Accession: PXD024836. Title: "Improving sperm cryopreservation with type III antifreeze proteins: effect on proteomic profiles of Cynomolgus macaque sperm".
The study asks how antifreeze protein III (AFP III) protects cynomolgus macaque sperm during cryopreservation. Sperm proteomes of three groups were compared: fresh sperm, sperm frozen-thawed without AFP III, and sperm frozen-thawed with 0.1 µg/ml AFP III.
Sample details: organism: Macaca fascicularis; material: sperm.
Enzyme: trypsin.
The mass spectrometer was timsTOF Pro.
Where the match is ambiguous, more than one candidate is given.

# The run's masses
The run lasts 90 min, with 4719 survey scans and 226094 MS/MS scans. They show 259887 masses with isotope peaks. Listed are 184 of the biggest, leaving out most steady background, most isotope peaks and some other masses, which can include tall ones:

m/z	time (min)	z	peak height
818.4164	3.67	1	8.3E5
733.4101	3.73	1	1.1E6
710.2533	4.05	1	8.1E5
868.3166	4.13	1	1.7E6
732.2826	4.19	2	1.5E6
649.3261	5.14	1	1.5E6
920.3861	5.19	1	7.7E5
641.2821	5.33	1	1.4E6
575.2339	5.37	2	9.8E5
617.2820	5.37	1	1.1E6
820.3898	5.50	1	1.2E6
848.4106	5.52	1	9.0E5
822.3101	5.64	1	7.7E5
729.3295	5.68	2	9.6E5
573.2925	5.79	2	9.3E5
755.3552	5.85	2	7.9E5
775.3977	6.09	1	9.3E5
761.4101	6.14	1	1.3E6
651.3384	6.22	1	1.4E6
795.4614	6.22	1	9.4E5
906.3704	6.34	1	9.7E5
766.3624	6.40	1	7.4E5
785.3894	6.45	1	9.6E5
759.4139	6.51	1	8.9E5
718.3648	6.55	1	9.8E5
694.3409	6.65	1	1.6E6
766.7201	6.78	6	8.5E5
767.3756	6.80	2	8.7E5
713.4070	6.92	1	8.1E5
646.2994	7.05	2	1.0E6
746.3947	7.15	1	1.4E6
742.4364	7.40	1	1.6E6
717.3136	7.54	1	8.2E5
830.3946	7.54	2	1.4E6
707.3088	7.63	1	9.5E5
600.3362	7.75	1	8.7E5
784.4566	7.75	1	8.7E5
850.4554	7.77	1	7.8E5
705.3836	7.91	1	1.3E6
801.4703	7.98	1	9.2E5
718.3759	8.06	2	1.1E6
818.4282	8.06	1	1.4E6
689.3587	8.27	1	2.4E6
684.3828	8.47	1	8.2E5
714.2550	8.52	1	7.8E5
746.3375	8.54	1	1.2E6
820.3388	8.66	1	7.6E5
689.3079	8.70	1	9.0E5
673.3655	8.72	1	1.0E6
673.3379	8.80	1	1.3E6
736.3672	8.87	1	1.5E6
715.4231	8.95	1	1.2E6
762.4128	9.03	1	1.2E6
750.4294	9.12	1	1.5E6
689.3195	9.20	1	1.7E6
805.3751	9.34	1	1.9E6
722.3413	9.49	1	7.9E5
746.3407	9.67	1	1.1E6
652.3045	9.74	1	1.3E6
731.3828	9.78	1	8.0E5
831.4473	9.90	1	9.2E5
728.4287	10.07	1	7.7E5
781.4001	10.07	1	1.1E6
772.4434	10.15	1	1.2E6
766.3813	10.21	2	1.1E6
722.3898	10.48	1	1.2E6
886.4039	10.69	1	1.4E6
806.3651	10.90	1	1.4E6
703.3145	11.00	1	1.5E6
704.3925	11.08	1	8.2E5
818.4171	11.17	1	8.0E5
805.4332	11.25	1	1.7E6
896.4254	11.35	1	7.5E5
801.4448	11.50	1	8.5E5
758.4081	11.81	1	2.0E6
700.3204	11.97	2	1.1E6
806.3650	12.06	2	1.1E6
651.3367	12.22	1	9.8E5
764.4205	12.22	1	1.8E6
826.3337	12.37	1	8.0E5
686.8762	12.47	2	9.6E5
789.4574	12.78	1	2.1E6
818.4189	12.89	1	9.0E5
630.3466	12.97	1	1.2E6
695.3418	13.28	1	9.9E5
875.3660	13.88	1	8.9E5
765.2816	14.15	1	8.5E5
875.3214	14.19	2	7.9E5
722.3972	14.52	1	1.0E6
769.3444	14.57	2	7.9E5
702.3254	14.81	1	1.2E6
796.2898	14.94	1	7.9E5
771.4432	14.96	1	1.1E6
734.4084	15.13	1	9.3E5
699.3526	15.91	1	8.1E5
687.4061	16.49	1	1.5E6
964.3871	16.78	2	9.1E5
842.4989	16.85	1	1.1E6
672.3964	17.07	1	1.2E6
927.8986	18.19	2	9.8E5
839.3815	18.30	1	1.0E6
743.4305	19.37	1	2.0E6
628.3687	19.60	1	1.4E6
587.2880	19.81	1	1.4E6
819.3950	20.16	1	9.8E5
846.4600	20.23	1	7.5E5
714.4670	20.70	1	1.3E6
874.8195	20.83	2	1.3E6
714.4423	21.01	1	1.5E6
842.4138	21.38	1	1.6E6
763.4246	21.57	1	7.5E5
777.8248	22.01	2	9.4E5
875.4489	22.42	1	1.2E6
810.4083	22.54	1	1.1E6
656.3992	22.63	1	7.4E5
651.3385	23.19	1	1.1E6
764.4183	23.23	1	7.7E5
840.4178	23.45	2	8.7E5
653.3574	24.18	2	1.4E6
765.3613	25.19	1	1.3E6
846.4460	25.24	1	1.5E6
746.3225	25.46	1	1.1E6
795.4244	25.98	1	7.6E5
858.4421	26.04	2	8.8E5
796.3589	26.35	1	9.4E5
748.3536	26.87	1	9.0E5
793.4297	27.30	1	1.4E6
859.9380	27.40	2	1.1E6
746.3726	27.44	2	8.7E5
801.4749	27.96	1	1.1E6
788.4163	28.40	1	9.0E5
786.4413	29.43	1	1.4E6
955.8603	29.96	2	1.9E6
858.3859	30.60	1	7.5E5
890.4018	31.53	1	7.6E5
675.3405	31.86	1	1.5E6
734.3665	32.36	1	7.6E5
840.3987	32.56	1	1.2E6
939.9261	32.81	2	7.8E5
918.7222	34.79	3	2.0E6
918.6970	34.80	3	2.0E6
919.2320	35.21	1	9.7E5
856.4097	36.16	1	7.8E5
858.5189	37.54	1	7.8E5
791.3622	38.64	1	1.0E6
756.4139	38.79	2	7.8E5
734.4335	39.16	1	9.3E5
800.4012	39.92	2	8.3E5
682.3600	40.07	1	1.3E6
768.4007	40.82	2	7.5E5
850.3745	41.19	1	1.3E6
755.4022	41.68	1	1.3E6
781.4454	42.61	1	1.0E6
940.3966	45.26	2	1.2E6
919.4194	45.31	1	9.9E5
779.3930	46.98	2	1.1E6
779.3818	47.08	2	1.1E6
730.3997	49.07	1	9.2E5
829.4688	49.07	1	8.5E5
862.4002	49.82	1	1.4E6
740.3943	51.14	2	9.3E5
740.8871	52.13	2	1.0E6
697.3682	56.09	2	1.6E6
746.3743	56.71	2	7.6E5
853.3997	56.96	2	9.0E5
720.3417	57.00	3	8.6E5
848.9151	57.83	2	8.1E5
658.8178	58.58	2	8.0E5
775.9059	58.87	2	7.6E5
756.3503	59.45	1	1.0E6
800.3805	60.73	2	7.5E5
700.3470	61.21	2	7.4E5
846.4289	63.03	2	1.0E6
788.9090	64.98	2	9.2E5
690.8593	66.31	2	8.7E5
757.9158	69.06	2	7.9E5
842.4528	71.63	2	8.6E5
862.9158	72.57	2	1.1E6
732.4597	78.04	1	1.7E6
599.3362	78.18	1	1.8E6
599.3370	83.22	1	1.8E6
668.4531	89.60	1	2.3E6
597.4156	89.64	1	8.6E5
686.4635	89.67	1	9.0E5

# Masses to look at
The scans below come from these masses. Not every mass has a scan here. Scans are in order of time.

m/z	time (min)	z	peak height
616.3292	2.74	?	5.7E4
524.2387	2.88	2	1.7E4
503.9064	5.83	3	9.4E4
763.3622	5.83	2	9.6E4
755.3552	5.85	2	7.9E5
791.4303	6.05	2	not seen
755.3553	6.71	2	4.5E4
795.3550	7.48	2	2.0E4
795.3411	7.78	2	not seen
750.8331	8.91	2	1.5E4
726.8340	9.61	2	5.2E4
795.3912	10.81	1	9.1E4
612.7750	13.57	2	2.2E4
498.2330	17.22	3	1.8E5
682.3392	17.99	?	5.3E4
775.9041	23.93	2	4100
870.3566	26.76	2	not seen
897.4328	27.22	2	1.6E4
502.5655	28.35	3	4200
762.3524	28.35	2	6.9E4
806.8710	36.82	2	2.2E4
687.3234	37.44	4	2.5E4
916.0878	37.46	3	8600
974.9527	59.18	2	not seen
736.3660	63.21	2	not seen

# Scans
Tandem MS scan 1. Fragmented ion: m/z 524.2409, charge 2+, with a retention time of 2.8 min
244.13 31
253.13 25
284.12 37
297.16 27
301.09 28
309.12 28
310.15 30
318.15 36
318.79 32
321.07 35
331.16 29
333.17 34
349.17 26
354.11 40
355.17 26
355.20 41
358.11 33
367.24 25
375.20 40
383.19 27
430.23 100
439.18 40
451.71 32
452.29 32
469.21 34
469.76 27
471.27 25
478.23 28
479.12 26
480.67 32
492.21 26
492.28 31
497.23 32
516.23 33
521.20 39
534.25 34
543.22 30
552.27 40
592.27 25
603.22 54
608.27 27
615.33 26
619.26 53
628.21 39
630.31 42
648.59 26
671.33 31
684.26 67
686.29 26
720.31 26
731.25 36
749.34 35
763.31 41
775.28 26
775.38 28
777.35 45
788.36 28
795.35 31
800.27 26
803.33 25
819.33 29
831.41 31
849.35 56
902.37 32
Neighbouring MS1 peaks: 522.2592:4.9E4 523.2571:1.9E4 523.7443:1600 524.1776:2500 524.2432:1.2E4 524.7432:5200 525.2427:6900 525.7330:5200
Potential peptides: unknown

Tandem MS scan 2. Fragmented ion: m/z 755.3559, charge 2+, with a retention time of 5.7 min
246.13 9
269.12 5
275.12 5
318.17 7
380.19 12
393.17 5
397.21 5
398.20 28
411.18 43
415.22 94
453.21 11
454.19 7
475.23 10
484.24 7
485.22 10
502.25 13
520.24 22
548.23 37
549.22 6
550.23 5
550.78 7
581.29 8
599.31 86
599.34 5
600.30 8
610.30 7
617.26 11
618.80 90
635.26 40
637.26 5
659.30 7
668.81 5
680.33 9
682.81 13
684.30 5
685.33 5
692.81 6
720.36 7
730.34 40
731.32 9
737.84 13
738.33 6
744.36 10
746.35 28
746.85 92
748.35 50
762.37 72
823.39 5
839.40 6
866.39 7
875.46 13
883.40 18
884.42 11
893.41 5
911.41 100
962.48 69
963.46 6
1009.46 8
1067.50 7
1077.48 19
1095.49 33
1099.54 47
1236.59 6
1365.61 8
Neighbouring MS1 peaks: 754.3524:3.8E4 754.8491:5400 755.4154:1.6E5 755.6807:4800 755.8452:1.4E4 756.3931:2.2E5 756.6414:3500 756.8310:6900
Potential peptides: {"C[Carbamidomethyl]LHHSIYPSPGNK": "confident, 99%"}
Peak annotations:
- a2, 246.13
- int(PGN), 269.12
- y3, 318.17
- y4-H2O, 397.21
- y4-NH3, 398.20
- b3, 411.18
- y4, 415.22
- int(PSPGN), 453.21
- int(LHHS), 475.23
- y5-H2O, 484.24
- y5, 502.25
- a4, 520.24
- b4, 548.23
- y6, 599.31
- b5-H2O, 617.26
- y11++, 618.80
- b5, 635.26
- b6-H2O, 730.34
- y7-H2O, 744.36
- prec-H2O++, 746.35
- prec-NH3++, 746.85
- b6, 748.35
- y7, 762.37
- b7, 911.41
- y9, 962.48
- a9, 1067.50
- b9-H2O, 1077.48
- b9, 1095.49
- y10, 1099.54
- y11, 1236.59

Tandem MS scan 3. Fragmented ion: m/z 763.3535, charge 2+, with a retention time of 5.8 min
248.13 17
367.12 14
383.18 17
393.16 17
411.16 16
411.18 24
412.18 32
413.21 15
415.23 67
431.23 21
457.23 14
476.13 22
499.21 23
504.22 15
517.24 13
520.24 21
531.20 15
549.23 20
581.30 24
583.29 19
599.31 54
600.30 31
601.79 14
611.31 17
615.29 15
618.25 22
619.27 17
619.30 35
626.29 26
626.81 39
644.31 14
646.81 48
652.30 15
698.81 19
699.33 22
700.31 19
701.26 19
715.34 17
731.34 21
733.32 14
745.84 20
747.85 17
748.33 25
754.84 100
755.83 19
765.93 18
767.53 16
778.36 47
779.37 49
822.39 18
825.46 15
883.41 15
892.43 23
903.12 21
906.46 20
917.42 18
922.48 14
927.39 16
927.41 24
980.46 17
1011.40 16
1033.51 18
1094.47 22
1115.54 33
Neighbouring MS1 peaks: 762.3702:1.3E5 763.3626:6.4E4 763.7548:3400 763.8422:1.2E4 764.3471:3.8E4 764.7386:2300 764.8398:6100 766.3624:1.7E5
Potential peptides: not identified

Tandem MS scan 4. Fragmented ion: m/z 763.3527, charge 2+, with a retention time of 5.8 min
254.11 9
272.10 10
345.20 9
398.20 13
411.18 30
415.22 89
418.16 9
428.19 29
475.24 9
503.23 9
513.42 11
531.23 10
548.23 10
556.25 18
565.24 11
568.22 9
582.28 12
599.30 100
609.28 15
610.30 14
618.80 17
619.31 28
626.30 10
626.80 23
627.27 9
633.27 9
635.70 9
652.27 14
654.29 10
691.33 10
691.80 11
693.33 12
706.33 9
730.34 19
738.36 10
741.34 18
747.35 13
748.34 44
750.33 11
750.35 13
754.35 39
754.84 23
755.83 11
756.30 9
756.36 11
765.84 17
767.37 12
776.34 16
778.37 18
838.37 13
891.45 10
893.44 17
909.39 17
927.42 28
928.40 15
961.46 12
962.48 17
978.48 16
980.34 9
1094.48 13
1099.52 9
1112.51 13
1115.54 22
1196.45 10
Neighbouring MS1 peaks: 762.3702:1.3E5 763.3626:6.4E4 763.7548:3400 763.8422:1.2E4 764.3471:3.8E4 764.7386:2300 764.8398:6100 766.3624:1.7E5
Potential peptides: unidentified

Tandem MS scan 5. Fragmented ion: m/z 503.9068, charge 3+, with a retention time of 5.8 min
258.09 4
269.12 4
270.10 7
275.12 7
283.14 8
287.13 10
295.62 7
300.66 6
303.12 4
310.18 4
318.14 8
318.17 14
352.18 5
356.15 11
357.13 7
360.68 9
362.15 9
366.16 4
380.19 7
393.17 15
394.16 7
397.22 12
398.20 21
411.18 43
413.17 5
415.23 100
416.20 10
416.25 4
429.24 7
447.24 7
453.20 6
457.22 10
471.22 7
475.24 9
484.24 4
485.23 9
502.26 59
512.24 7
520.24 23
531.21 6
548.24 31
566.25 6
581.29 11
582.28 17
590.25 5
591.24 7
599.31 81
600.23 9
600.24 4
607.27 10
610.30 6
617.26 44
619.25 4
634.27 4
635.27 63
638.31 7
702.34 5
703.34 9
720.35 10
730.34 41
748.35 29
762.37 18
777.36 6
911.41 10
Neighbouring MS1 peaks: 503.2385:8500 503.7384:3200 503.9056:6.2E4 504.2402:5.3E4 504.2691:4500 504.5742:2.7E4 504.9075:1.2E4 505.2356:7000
The same neutral mass as scan 2, at another charge and at about the same time. The peaks in common include that scan's b5, b6, b7, y3, y4, y5, y6 and y7.
Potential peptides: {"C[Carbamidomethyl]LHHSIYPSPGNK": "confident, 99%"}
Peak annotations:
- int(PGN), 269.12
- int(HH), 275.12
- b5++, 318.14
- y3, 318.17
- int(SPGN), 356.15
- int(HHS), 362.15
- b3-H2O, 393.17
- y4-H2O, 397.22
- y4-NH3, 398.20
- b3, 411.18
- y4, 415.23
- int(PSPGN), 453.20
- y5-H2O, 484.24
- y5-NH3, 485.23
- y5, 502.26
- a4, 520.24
- b4, 548.24
- y6-H2O, 581.29
- y6-NH3, 582.28
- y6, 599.31
- a5, 607.27
- b5-H2O, 617.26
- b5, 635.27
- a6, 720.35
- b6-H2O, 730.34
- b6, 748.35
- y7, 762.37
- b7, 911.41

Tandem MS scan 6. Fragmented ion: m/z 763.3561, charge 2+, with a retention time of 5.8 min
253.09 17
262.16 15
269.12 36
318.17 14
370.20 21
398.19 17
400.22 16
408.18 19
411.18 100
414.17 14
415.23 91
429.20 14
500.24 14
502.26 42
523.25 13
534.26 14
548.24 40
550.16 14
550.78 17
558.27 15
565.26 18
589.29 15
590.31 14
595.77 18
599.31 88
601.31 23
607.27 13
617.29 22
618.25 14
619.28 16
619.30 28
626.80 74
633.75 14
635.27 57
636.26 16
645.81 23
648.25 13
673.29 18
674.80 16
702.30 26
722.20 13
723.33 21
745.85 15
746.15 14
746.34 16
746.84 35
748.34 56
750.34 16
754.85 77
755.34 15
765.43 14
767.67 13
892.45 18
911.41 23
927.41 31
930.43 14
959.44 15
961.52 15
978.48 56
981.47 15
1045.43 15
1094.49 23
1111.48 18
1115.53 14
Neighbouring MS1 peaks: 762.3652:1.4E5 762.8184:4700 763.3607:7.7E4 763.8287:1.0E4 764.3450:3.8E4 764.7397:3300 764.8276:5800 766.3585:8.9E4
Potential peptides: unidentified

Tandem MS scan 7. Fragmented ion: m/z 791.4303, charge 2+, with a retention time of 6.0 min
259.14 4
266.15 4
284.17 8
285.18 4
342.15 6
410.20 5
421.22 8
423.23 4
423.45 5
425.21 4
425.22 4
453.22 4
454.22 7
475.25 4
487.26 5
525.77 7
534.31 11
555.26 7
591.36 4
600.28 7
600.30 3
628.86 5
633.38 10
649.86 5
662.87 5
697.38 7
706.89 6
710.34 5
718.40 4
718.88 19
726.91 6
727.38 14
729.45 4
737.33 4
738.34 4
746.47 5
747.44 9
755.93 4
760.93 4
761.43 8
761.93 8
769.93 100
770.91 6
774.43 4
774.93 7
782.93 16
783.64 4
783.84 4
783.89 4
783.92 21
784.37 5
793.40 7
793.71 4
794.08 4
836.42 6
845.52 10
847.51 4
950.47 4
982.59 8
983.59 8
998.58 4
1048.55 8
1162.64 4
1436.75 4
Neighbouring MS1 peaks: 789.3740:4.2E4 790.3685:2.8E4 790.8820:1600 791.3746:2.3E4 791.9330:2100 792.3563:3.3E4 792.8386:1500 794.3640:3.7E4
Potential peptides: {"SK[Carbamyl]GHFHVIVIHHK": "leaning, 65%", "[Carbamyl]-SKGHFHVIVIHHK": "doubtful, 20%", "other": "doubtful, 15%"}
The peaks do not settle the modification site.
Peak annotations under the best match:
- b2, 259.14
- y2, 284.17
- b7-NH3++, 410.20
- y3, 421.22
- a4, 425.22
- b4, 453.22
- b8++, 475.25
- y4, 534.31
- b5, 600.28
- y5, 633.38
- b11++, 649.86
- b12++, 718.40
- y6-NH3, 729.45
- b6, 737.33
- y6, 746.47
- prec-NH3++, 782.93
- b7, 836.42
- y7, 845.52
- y8, 982.59
- y8 13C, 983.59
- b9, 1048.55

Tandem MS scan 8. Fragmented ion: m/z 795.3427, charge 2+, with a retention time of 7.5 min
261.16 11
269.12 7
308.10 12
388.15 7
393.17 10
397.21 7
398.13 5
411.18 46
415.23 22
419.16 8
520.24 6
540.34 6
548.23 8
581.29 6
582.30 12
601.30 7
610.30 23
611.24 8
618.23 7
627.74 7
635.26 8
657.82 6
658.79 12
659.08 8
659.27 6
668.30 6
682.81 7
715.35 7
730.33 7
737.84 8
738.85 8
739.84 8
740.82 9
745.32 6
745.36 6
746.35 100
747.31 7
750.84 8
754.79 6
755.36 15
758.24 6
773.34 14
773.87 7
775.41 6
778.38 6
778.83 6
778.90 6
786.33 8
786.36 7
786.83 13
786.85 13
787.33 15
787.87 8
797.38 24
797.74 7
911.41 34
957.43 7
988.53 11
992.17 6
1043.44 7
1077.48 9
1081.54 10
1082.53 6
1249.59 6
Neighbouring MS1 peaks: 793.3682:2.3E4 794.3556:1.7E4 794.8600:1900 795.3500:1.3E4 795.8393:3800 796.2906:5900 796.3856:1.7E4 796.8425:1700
Against scan 5, the neutral mass is about 79.97 Da heavier. Recurring here: scan 5's b3, b4, b5, b7 and y4.
Potential peptides: {"C[Carbamidomethyl]LHHSIYPS[Phospho]PGNK": "confident, 98%"}
Peak annotations:
- y2, 261.16
- int(PGN), 269.12
- b3-H2O, 393.17
- y4-H2O, 397.21
- b3, 411.18
- y4, 415.23
- a4, 520.24
- b4, 548.23
- y6-H3PO4, 581.29
- b5, 635.26
- y11++, 658.79
- b6-H2O, 730.33
- prec-H3PO4++, 746.35
- prec-H2O++, 786.33
- prec-NH3++, 786.83
- prec-NH3++ 13C, 787.33
- b7, 911.41
- b9-H3PO4, 1077.48
- y10-H3PO4, 1081.54

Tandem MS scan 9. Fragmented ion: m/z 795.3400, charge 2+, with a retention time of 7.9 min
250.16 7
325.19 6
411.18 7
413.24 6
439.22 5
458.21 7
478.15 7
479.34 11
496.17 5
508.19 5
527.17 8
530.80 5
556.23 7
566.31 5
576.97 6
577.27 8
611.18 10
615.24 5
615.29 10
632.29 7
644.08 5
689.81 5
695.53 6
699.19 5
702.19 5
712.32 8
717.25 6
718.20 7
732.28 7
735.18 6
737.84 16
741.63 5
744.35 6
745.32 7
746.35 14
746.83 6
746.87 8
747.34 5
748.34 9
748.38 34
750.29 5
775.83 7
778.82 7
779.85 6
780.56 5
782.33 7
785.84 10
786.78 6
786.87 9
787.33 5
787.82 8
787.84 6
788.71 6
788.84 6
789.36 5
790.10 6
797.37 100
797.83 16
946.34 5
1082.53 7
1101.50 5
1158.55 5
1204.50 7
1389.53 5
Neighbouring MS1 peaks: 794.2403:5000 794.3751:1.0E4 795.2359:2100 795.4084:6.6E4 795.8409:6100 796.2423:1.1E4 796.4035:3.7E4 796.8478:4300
Potential peptides: unidentified

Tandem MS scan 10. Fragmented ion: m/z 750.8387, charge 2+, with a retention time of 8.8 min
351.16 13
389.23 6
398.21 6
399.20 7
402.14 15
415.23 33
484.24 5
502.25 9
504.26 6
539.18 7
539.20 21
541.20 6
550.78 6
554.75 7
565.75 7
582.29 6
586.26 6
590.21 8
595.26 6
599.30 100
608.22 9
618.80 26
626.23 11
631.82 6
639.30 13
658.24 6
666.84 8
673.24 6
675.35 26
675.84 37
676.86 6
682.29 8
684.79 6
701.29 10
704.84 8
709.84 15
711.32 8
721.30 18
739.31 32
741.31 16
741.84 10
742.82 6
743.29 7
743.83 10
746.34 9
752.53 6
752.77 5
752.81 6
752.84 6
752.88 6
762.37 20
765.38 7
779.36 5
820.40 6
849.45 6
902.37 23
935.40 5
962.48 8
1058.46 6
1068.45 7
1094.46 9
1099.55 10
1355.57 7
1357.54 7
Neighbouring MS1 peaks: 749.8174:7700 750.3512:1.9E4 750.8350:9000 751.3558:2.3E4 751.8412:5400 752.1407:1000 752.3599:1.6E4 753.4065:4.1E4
Relative to scan 2, the neutral mass is about 9.03 Da lighter. Recurring here: scan 2's y4, y5, y6, y7, y9, y10 and y11++. Moved by the same mass: scan 2's b3 to 402.14, b4 to 539.20, b5 to 626.23, b6 to 739.31, b7 to 902.37.
Potential peptides: {"C[Trioxidation]LHHSIYPSPGNK": "fairly confident, 90%"}
Peak annotations:
- y4-NH3, 398.21
- b3, 402.14
- y4, 415.23
- y5, 502.25
- b4, 539.20
- y6-NH3, 582.29
- y6, 599.30
- b5-H2O, 608.22
- y11++, 618.80
- b5, 626.23
- y12-NH3++, 666.84
- y12++, 675.35
- y12++ 13C, 675.84
- a6, 711.32
- b6-H2O, 721.30
- b6, 739.31
- prec-H2O++, 741.84
- y7, 762.37
- b7, 902.37
- y9, 962.48
- b9-H2O, 1068.45
- y10, 1099.55

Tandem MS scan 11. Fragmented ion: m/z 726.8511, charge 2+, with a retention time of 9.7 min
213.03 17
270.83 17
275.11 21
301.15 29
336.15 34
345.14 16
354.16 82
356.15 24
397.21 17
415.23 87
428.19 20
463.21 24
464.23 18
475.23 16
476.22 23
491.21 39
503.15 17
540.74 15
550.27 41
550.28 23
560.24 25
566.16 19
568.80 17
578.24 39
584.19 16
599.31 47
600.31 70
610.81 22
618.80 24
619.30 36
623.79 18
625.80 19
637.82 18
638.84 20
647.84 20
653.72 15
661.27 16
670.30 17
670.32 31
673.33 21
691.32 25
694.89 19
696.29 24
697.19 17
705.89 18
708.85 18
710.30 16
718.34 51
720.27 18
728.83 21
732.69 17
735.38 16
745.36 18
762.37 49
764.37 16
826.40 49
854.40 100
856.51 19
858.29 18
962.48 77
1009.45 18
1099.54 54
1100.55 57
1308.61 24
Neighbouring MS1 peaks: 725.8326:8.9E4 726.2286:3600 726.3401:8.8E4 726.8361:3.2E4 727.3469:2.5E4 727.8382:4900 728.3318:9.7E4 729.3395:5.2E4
Compared with scan 2, this peptide measures about 57.01 Da lighter. The peaks in common include that scan's y4, y6, y7, y9, y10 and y11++. Moved by the same mass: that scan's b3 to 354.16, b4 to 491.21, b5 to 578.24, b6 to 691.32, b7 to 854.40.
Potential peptides: {"CLHHSIYPSPGNK": "confident, 99%"}
Peak annotations:
- y3-NH3, 301.15
- b3-H2O, 336.15
- b3, 354.16
- int(SPGN), 356.15
- y4, 415.23
- b8++, 476.22
- b4, 491.21
- y10++, 550.28
- b5-H2O, 560.24
- b5, 578.24
- y6, 599.31
- y11++, 618.80
- y11++ 13C, 619.30
- b6-H2O, 673.33
- b6, 691.32
- prec-NH3++, 718.34
- y7-NH3, 745.36
- y7, 762.37
- a7, 826.40
- b7, 854.40
- y9, 962.48
- y10, 1099.54

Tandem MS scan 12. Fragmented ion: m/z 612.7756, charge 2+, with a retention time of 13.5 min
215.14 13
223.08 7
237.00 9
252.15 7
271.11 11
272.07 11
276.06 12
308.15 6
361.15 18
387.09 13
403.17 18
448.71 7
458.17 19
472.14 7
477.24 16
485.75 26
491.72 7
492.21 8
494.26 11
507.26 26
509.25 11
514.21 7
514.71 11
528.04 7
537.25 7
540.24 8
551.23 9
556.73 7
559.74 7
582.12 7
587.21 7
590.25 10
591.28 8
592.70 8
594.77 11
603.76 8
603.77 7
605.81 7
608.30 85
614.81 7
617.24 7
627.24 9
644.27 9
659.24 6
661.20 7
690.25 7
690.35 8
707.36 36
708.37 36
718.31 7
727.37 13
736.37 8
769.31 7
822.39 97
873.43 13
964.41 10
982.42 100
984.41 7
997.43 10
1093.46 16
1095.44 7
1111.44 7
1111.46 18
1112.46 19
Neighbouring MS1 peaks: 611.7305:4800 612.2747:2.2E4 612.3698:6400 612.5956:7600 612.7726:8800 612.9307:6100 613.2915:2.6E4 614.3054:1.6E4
Potential peptides: {"LEC[Carbamidomethyl]DVTC[Carbamidomethyl]VTK": "confident, 99%"}
Peak annotations:
- a2, 215.14
- int(VTC[Carbamidomethyl]), 361.15
- b3, 403.17
- y8++, 491.72
- y4, 507.26
- y5-NH3, 591.28
- prec-H2O++, 603.77
- y5, 608.30
- y6-NH3, 690.35
- y6, 707.36
- b6, 718.31
- y7, 822.39
- y8-H2O, 964.41
- y8, 982.42
- y9-H2O, 1093.46
- y9, 1111.46

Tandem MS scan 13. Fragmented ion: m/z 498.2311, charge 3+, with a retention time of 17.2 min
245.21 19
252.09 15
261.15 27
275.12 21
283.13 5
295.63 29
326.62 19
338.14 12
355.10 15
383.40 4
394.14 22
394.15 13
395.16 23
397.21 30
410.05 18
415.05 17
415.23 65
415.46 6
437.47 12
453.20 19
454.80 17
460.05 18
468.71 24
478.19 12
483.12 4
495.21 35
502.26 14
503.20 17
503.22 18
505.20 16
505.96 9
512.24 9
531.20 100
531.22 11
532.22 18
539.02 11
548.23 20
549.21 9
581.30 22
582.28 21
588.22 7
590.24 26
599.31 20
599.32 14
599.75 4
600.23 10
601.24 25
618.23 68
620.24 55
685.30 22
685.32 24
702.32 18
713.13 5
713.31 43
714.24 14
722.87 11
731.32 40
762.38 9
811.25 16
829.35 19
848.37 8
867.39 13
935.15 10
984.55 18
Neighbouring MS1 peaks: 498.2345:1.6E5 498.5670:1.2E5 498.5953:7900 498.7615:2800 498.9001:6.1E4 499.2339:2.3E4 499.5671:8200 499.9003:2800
Against scan 2, this peptide measures about 17.03 Da lighter. Recurring here: that scan's y4, y5 and y7. Moved by the same mass: scan 2's b3 to 394.15, b4 to 531.20, b5 to 618.23, b6 to 731.32.
Potential peptides: {"C[Pyro-carbamidomethyl]LHHSIYPSPGNK": "leaning, 70%", "other": "doubtful, 30%"}
Peak annotations:
- y2, 261.15
- b3, 394.15
- y4, 415.23
- int(PSPGN), 453.20
- y5, 502.26
- b4, 531.20
- y6-H2O, 581.30
- y6-NH3, 582.28
- a5, 590.24
- y6, 599.32
- b5-H2O, 600.23
- b5, 618.23
- b6-H2O, 713.31
- b6, 731.32
- y7, 762.38

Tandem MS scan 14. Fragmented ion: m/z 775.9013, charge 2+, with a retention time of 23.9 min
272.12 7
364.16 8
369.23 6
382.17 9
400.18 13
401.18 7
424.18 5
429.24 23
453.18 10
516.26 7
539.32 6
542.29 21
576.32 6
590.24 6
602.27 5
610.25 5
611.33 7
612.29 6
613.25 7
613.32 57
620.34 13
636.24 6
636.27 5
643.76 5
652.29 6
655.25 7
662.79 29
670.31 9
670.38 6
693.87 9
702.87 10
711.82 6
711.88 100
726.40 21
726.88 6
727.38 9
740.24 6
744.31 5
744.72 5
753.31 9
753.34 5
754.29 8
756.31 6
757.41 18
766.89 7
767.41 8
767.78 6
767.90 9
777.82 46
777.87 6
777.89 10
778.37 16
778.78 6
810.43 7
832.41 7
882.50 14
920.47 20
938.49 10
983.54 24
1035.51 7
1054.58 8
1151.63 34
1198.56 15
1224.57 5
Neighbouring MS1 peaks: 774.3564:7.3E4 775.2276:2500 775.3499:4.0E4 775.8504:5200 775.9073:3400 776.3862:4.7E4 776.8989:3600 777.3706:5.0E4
Potential peptides: {"GAPSSPATGVLPSPQGK": "confident, 99%"}
Peak annotations:
- b5-H2O, 382.17
- b5, 400.18
- y4, 429.24
- y12++, 576.32
- y6, 613.32
- y15-H2O++, 702.87
- y15++, 711.88
- y7, 726.40
- prec-H2O++, 766.89
- y9, 882.50
- b11-H2O, 920.47
- b11, 938.49
- y10, 983.54
- y11, 1054.58
- y12, 1151.63

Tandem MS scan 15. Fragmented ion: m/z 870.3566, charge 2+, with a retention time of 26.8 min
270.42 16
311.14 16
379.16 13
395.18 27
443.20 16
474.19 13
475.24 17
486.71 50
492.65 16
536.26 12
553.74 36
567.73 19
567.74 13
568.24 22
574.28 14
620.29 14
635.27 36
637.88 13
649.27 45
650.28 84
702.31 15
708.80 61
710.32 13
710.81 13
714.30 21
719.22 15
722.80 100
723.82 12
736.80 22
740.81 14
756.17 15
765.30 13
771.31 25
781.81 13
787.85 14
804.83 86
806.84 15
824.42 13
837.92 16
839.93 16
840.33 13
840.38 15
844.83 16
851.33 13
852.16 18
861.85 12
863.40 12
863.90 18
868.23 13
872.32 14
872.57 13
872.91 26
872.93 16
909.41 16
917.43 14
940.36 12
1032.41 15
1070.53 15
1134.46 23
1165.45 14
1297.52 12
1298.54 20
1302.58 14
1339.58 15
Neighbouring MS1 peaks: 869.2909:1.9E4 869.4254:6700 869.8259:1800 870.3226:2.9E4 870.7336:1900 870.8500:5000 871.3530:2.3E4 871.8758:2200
Potential peptides: {"HQFYGHNSYYFYN": "fairly confident, 90%"}
Peak annotations:
- b3-H2O, 395.18
- b9++, 567.74
- b10++, 649.27
- b11-NH3++, 714.30
- b11++, 722.80
- prec-NH3++, 861.85
- b9, 1134.46
- b10, 1297.52

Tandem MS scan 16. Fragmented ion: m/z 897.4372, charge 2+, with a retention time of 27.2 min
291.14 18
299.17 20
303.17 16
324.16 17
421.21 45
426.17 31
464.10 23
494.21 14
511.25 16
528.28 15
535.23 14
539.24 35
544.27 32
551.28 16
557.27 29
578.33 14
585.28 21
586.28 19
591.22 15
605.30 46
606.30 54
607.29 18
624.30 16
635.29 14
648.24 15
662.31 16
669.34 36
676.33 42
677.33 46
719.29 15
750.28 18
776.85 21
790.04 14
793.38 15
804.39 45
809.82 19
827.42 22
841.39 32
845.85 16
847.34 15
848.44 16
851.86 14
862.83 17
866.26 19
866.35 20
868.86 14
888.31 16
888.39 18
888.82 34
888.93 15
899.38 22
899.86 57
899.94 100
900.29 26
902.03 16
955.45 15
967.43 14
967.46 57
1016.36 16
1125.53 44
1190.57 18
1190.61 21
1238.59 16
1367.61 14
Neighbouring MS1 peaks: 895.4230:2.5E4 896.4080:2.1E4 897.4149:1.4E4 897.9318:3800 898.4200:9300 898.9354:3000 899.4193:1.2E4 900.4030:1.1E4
Potential peptides: {"IQGQELSAYQAPSPPAH": "confident, 99%"}
Peak annotations:
- b3, 299.17
- y3, 324.16
- y4, 421.21
- y10-NH3++, 511.25
- b5-NH3, 539.24
- y6, 605.30
- b6, 669.34
- y7, 676.33
- y15++, 776.85
- y8, 804.39
- b8, 827.42
- prec-NH3++, 888.93
- y9, 967.46
- y11, 1125.53
- y12, 1238.59

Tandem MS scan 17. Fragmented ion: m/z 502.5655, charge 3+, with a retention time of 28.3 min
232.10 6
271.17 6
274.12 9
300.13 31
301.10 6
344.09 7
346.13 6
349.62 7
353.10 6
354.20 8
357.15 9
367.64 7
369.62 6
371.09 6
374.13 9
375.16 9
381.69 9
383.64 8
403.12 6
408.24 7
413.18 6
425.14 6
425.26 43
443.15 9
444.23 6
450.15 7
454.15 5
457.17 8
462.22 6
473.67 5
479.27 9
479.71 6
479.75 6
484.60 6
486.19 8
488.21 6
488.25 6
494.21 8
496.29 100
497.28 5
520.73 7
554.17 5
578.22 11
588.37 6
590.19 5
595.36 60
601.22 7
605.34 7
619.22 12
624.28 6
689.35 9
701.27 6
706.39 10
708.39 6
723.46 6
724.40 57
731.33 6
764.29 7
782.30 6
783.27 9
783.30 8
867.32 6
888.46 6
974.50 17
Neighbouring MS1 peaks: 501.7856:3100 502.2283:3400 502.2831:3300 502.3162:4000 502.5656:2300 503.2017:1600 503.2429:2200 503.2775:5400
Potential peptides: {"GES[Dehydrated]FESYEVAHLR": "doubtful, 35%", "GESFE[Dehydrated]SYEVAHLR": "doubtful, 25%", "GE[Dehydrated]SFESYEVAHLR": "doubtful, 25%"}
The peaks do not settle the modification site.
Peak annotations under the best match:
- y2-NH3, 271.17
- y6-NH3++, 354.20
- y3-NH3, 408.24
- y3, 425.26
- y7++, 444.23
- y4-NH3, 479.27
- y4, 496.29
- y5, 595.36
- b6-H2O, 601.22
- b6, 619.22
- y6-H2O, 706.39
- y6, 724.40
- b7-H2O, 764.29
- b7, 782.30
- y8, 974.50

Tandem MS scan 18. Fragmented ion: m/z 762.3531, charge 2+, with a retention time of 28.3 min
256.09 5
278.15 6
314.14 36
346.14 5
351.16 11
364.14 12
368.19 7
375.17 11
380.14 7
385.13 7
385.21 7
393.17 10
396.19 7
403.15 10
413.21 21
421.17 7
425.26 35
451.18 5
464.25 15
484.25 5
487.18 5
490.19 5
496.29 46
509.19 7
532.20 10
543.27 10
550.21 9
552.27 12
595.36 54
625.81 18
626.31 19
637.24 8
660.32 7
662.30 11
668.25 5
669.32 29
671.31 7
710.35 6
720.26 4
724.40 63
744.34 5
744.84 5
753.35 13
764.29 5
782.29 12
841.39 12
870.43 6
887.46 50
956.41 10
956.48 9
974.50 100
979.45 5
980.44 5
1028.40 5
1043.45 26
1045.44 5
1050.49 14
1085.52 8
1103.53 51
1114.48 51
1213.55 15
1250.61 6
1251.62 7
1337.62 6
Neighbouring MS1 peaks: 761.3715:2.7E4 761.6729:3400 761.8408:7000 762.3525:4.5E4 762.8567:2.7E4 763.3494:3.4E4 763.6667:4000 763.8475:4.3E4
Potential peptides: {"GESFESYEVAHLR": "confident, 99%"}
Peak annotations:
- b3-H2O, 256.09
- int(ESF-H2O), 346.14
- int(ESF), 364.14
- int(ESY), 380.14
- a4, 393.17
- b4-H2O, 403.15
- b4, 421.17
- y3, 425.26
- int(SFES), 451.18
- y4, 496.29
- b5-H2O, 532.20
- y9-H2O++, 543.27
- b5, 550.21
- y9++, 552.27
- y5, 595.36
- y10++, 625.81
- y10++ 13C, 626.31
- b6, 637.24
- y11-H2O++, 660.32
- y11++, 669.32
- y6, 724.40
- prec-H2O++, 753.35
- b7-H2O, 782.29
- y7-NH3, 870.43
- y7, 887.46
- y8-H2O, 956.48
- y8, 974.50
- b9, 1028.40
- y9-H2O, 1085.52
- y9, 1103.53
- y10, 1250.61
- y10 13C, 1251.62
- y11, 1337.62

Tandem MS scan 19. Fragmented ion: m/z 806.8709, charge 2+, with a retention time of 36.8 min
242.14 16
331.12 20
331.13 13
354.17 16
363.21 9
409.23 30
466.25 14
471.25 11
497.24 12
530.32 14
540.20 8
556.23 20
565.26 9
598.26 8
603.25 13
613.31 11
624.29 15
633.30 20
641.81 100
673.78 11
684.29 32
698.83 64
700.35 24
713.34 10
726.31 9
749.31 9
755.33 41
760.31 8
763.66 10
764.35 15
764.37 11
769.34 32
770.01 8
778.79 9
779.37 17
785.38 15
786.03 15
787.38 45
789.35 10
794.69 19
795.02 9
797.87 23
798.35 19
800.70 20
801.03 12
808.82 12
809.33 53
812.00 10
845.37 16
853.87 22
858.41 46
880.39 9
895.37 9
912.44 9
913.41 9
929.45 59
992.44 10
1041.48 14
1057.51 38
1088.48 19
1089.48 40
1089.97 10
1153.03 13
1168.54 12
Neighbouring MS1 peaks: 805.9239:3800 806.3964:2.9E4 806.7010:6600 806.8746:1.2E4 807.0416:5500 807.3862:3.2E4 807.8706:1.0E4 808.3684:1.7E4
Potential peptides: {"SENPQQAASSFGPHR": "confident, 99%"}
Peak annotations:
- b3, 331.13
- int(PQQ), 354.17
- y3, 409.23
- y4, 466.25
- b5, 556.23
- y5, 613.31
- y12-NH3++, 633.30
- y12++, 641.81
- b6, 684.29
- y13++, 698.83
- y6, 700.35
- b7, 755.33
- y7, 787.38
- prec-H2O++, 797.87
- prec-NH3++, 798.35
- b8-NH3, 809.33
- y8, 858.41
- b9-H2O, 895.37
- y9-NH3, 912.44
- b9, 913.41
- y9, 929.45
- y10, 1057.51
- y11-NH3, 1168.54

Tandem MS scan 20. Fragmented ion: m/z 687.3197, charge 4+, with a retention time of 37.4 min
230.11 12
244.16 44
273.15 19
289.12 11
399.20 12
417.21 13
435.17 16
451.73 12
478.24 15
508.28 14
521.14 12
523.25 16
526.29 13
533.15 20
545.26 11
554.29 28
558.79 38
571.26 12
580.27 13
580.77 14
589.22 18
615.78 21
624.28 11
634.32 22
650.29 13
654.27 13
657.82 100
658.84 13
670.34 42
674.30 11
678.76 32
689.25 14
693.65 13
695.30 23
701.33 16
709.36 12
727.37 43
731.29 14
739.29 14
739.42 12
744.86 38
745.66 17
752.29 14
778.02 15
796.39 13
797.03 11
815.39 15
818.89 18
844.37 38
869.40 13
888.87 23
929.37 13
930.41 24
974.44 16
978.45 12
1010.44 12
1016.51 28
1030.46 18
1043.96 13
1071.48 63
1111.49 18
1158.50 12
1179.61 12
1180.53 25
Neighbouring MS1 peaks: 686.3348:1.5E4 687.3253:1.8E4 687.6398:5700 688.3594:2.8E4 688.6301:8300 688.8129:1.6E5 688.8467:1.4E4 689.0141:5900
Potential peptides: {"GSSGKPGVGPDGDFSSPGSGHYMLLDPK": "fairly confident, 90%"}
Peak annotations:
- y2, 244.16
- b4, 289.12
- b5-H2O, 399.20
- b5, 417.21
- y12++, 657.82
- b8, 670.34
- y13++, 701.33
- b9-H2O, 709.36
- b9, 727.37
- y14++, 744.86
- b12-H2O, 978.45
- y19++, 1010.44
- y8, 1016.51
- y20-NH3++, 1030.46
- b13, 1111.49

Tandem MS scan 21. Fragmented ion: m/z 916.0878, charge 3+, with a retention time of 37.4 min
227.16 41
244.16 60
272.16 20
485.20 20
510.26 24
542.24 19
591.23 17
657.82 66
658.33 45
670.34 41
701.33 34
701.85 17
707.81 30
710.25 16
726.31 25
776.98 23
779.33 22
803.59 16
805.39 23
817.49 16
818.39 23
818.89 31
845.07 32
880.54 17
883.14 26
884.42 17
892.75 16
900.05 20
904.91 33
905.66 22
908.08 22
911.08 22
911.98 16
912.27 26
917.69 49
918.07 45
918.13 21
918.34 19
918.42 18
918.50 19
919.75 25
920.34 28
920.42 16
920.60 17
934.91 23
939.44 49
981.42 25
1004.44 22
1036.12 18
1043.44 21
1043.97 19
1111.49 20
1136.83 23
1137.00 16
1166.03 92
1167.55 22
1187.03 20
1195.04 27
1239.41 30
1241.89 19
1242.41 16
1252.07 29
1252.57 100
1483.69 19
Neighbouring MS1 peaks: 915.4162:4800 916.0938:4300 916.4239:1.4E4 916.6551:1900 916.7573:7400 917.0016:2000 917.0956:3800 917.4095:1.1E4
Same neutral mass as scan 20, in a different charge state and at about the same time. Recurring here: scan 20's b8, b13, y2, y12++ and y13++.
Potential peptides: {"GSSGKPGVGPDGDFSSPGSGHYMLLDPK": "tentative, 60%", "other": "tentative, 40%"}
Peak annotations:
- y2, 244.16
- y12++, 657.82
- b8, 670.34
- y13++, 701.33
- b16-H2O++, 707.81
- y15++, 818.39
- y15++ 13C, 818.89
- b11, 939.44
- b13, 1111.49
- b26++, 1252.07

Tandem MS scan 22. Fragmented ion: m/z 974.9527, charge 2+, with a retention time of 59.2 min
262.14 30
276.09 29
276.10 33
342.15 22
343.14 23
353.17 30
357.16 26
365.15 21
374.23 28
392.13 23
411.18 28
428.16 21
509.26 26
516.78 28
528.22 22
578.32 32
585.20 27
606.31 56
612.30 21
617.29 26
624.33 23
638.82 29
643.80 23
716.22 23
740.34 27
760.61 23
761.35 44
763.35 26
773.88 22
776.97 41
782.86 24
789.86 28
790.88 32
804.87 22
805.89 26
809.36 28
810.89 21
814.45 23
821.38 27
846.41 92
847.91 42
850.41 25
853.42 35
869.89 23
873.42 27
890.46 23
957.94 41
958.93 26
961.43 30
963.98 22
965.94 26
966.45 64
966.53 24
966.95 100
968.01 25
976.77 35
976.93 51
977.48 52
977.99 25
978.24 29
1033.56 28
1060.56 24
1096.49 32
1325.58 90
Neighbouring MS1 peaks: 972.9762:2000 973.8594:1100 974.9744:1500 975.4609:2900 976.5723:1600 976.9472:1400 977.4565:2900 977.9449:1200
Potential peptides: unassigned

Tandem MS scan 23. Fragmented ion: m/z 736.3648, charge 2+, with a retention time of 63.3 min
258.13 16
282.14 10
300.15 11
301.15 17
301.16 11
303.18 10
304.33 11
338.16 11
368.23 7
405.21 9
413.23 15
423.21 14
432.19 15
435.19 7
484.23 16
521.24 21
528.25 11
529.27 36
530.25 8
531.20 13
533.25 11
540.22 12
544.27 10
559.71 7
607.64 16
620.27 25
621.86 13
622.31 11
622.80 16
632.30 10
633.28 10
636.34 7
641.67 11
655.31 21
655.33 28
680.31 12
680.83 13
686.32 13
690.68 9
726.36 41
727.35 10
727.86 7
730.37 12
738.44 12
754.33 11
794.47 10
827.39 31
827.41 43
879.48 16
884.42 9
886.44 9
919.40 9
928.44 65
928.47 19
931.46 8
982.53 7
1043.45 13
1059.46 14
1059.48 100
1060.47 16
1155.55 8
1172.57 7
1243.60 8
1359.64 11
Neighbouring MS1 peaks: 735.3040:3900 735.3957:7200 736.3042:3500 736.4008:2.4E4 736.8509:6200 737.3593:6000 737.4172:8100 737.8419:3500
Potential peptides: {"IDAIMTTAQSHQR": "confident, 99%"}
Peak annotations:
- b3-H2O, 282.14
- b3, 300.15
- int(TAQ), 301.15
- y2, 303.18
- y7-H2O++, 405.21
- b4, 413.23
- y3-NH3, 423.21
- y9-H2O++, 521.24
- y9++, 530.25
- b5, 544.27
- y11++, 622.31
- y11++ 13C, 622.80
- y5, 655.33
- y6, 726.36
- prec-H2O++, 727.35
- prec-NH3++, 727.86
- y7, 827.41
- b9-NH3, 928.44
- y8, 928.47
- y9, 1059.48
- y10-NH3, 1155.55
- y10, 1172.57
- y11, 1243.60

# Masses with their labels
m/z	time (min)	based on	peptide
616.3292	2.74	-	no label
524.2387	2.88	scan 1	no label
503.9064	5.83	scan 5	C[Carbamidomethyl]LHHSIYPSPGNK
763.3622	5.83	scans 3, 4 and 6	no label
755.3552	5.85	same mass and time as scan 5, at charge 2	C[Carbamidomethyl]LHHSIYPSPGNK
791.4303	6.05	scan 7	SK[Carbamyl]GHFHVIVIHHK (site uncertain)
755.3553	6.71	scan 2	C[Carbamidomethyl]LHHSIYPSPGNK
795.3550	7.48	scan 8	C[Carbamidomethyl]LHHSIYPS[Phospho]PGNK
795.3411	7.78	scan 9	no label
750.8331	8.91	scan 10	C[Trioxidation]LHHSIYPSPGNK
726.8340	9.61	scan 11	CLHHSIYPSPGNK
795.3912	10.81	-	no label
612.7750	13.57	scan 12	LEC[Carbamidomethyl]DVTC[Carbamidomethyl]VTK
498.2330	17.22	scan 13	C[Pyro-carbamidomethyl]LHHSIYPSPGNK (uncertain)
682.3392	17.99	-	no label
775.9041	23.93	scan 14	GAPSSPATGVLPSPQGK
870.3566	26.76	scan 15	HQFYGHNSYYFYN
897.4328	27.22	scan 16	IQGQELSAYQAPSPPAH
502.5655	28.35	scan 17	GES[Dehydrated]FESYEVAHLR (site uncertain)
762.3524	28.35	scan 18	GESFESYEVAHLR
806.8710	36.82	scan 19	SENPQQAASSFGPHR
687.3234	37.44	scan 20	GSSGKPGVGPDGDFSSPGSGHYMLLDPK
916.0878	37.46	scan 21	GSSGKPGVGPDGDFSSPGSGHYMLLDPK (uncertain)
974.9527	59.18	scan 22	no label
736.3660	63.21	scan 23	IDAIMTTAQSHQR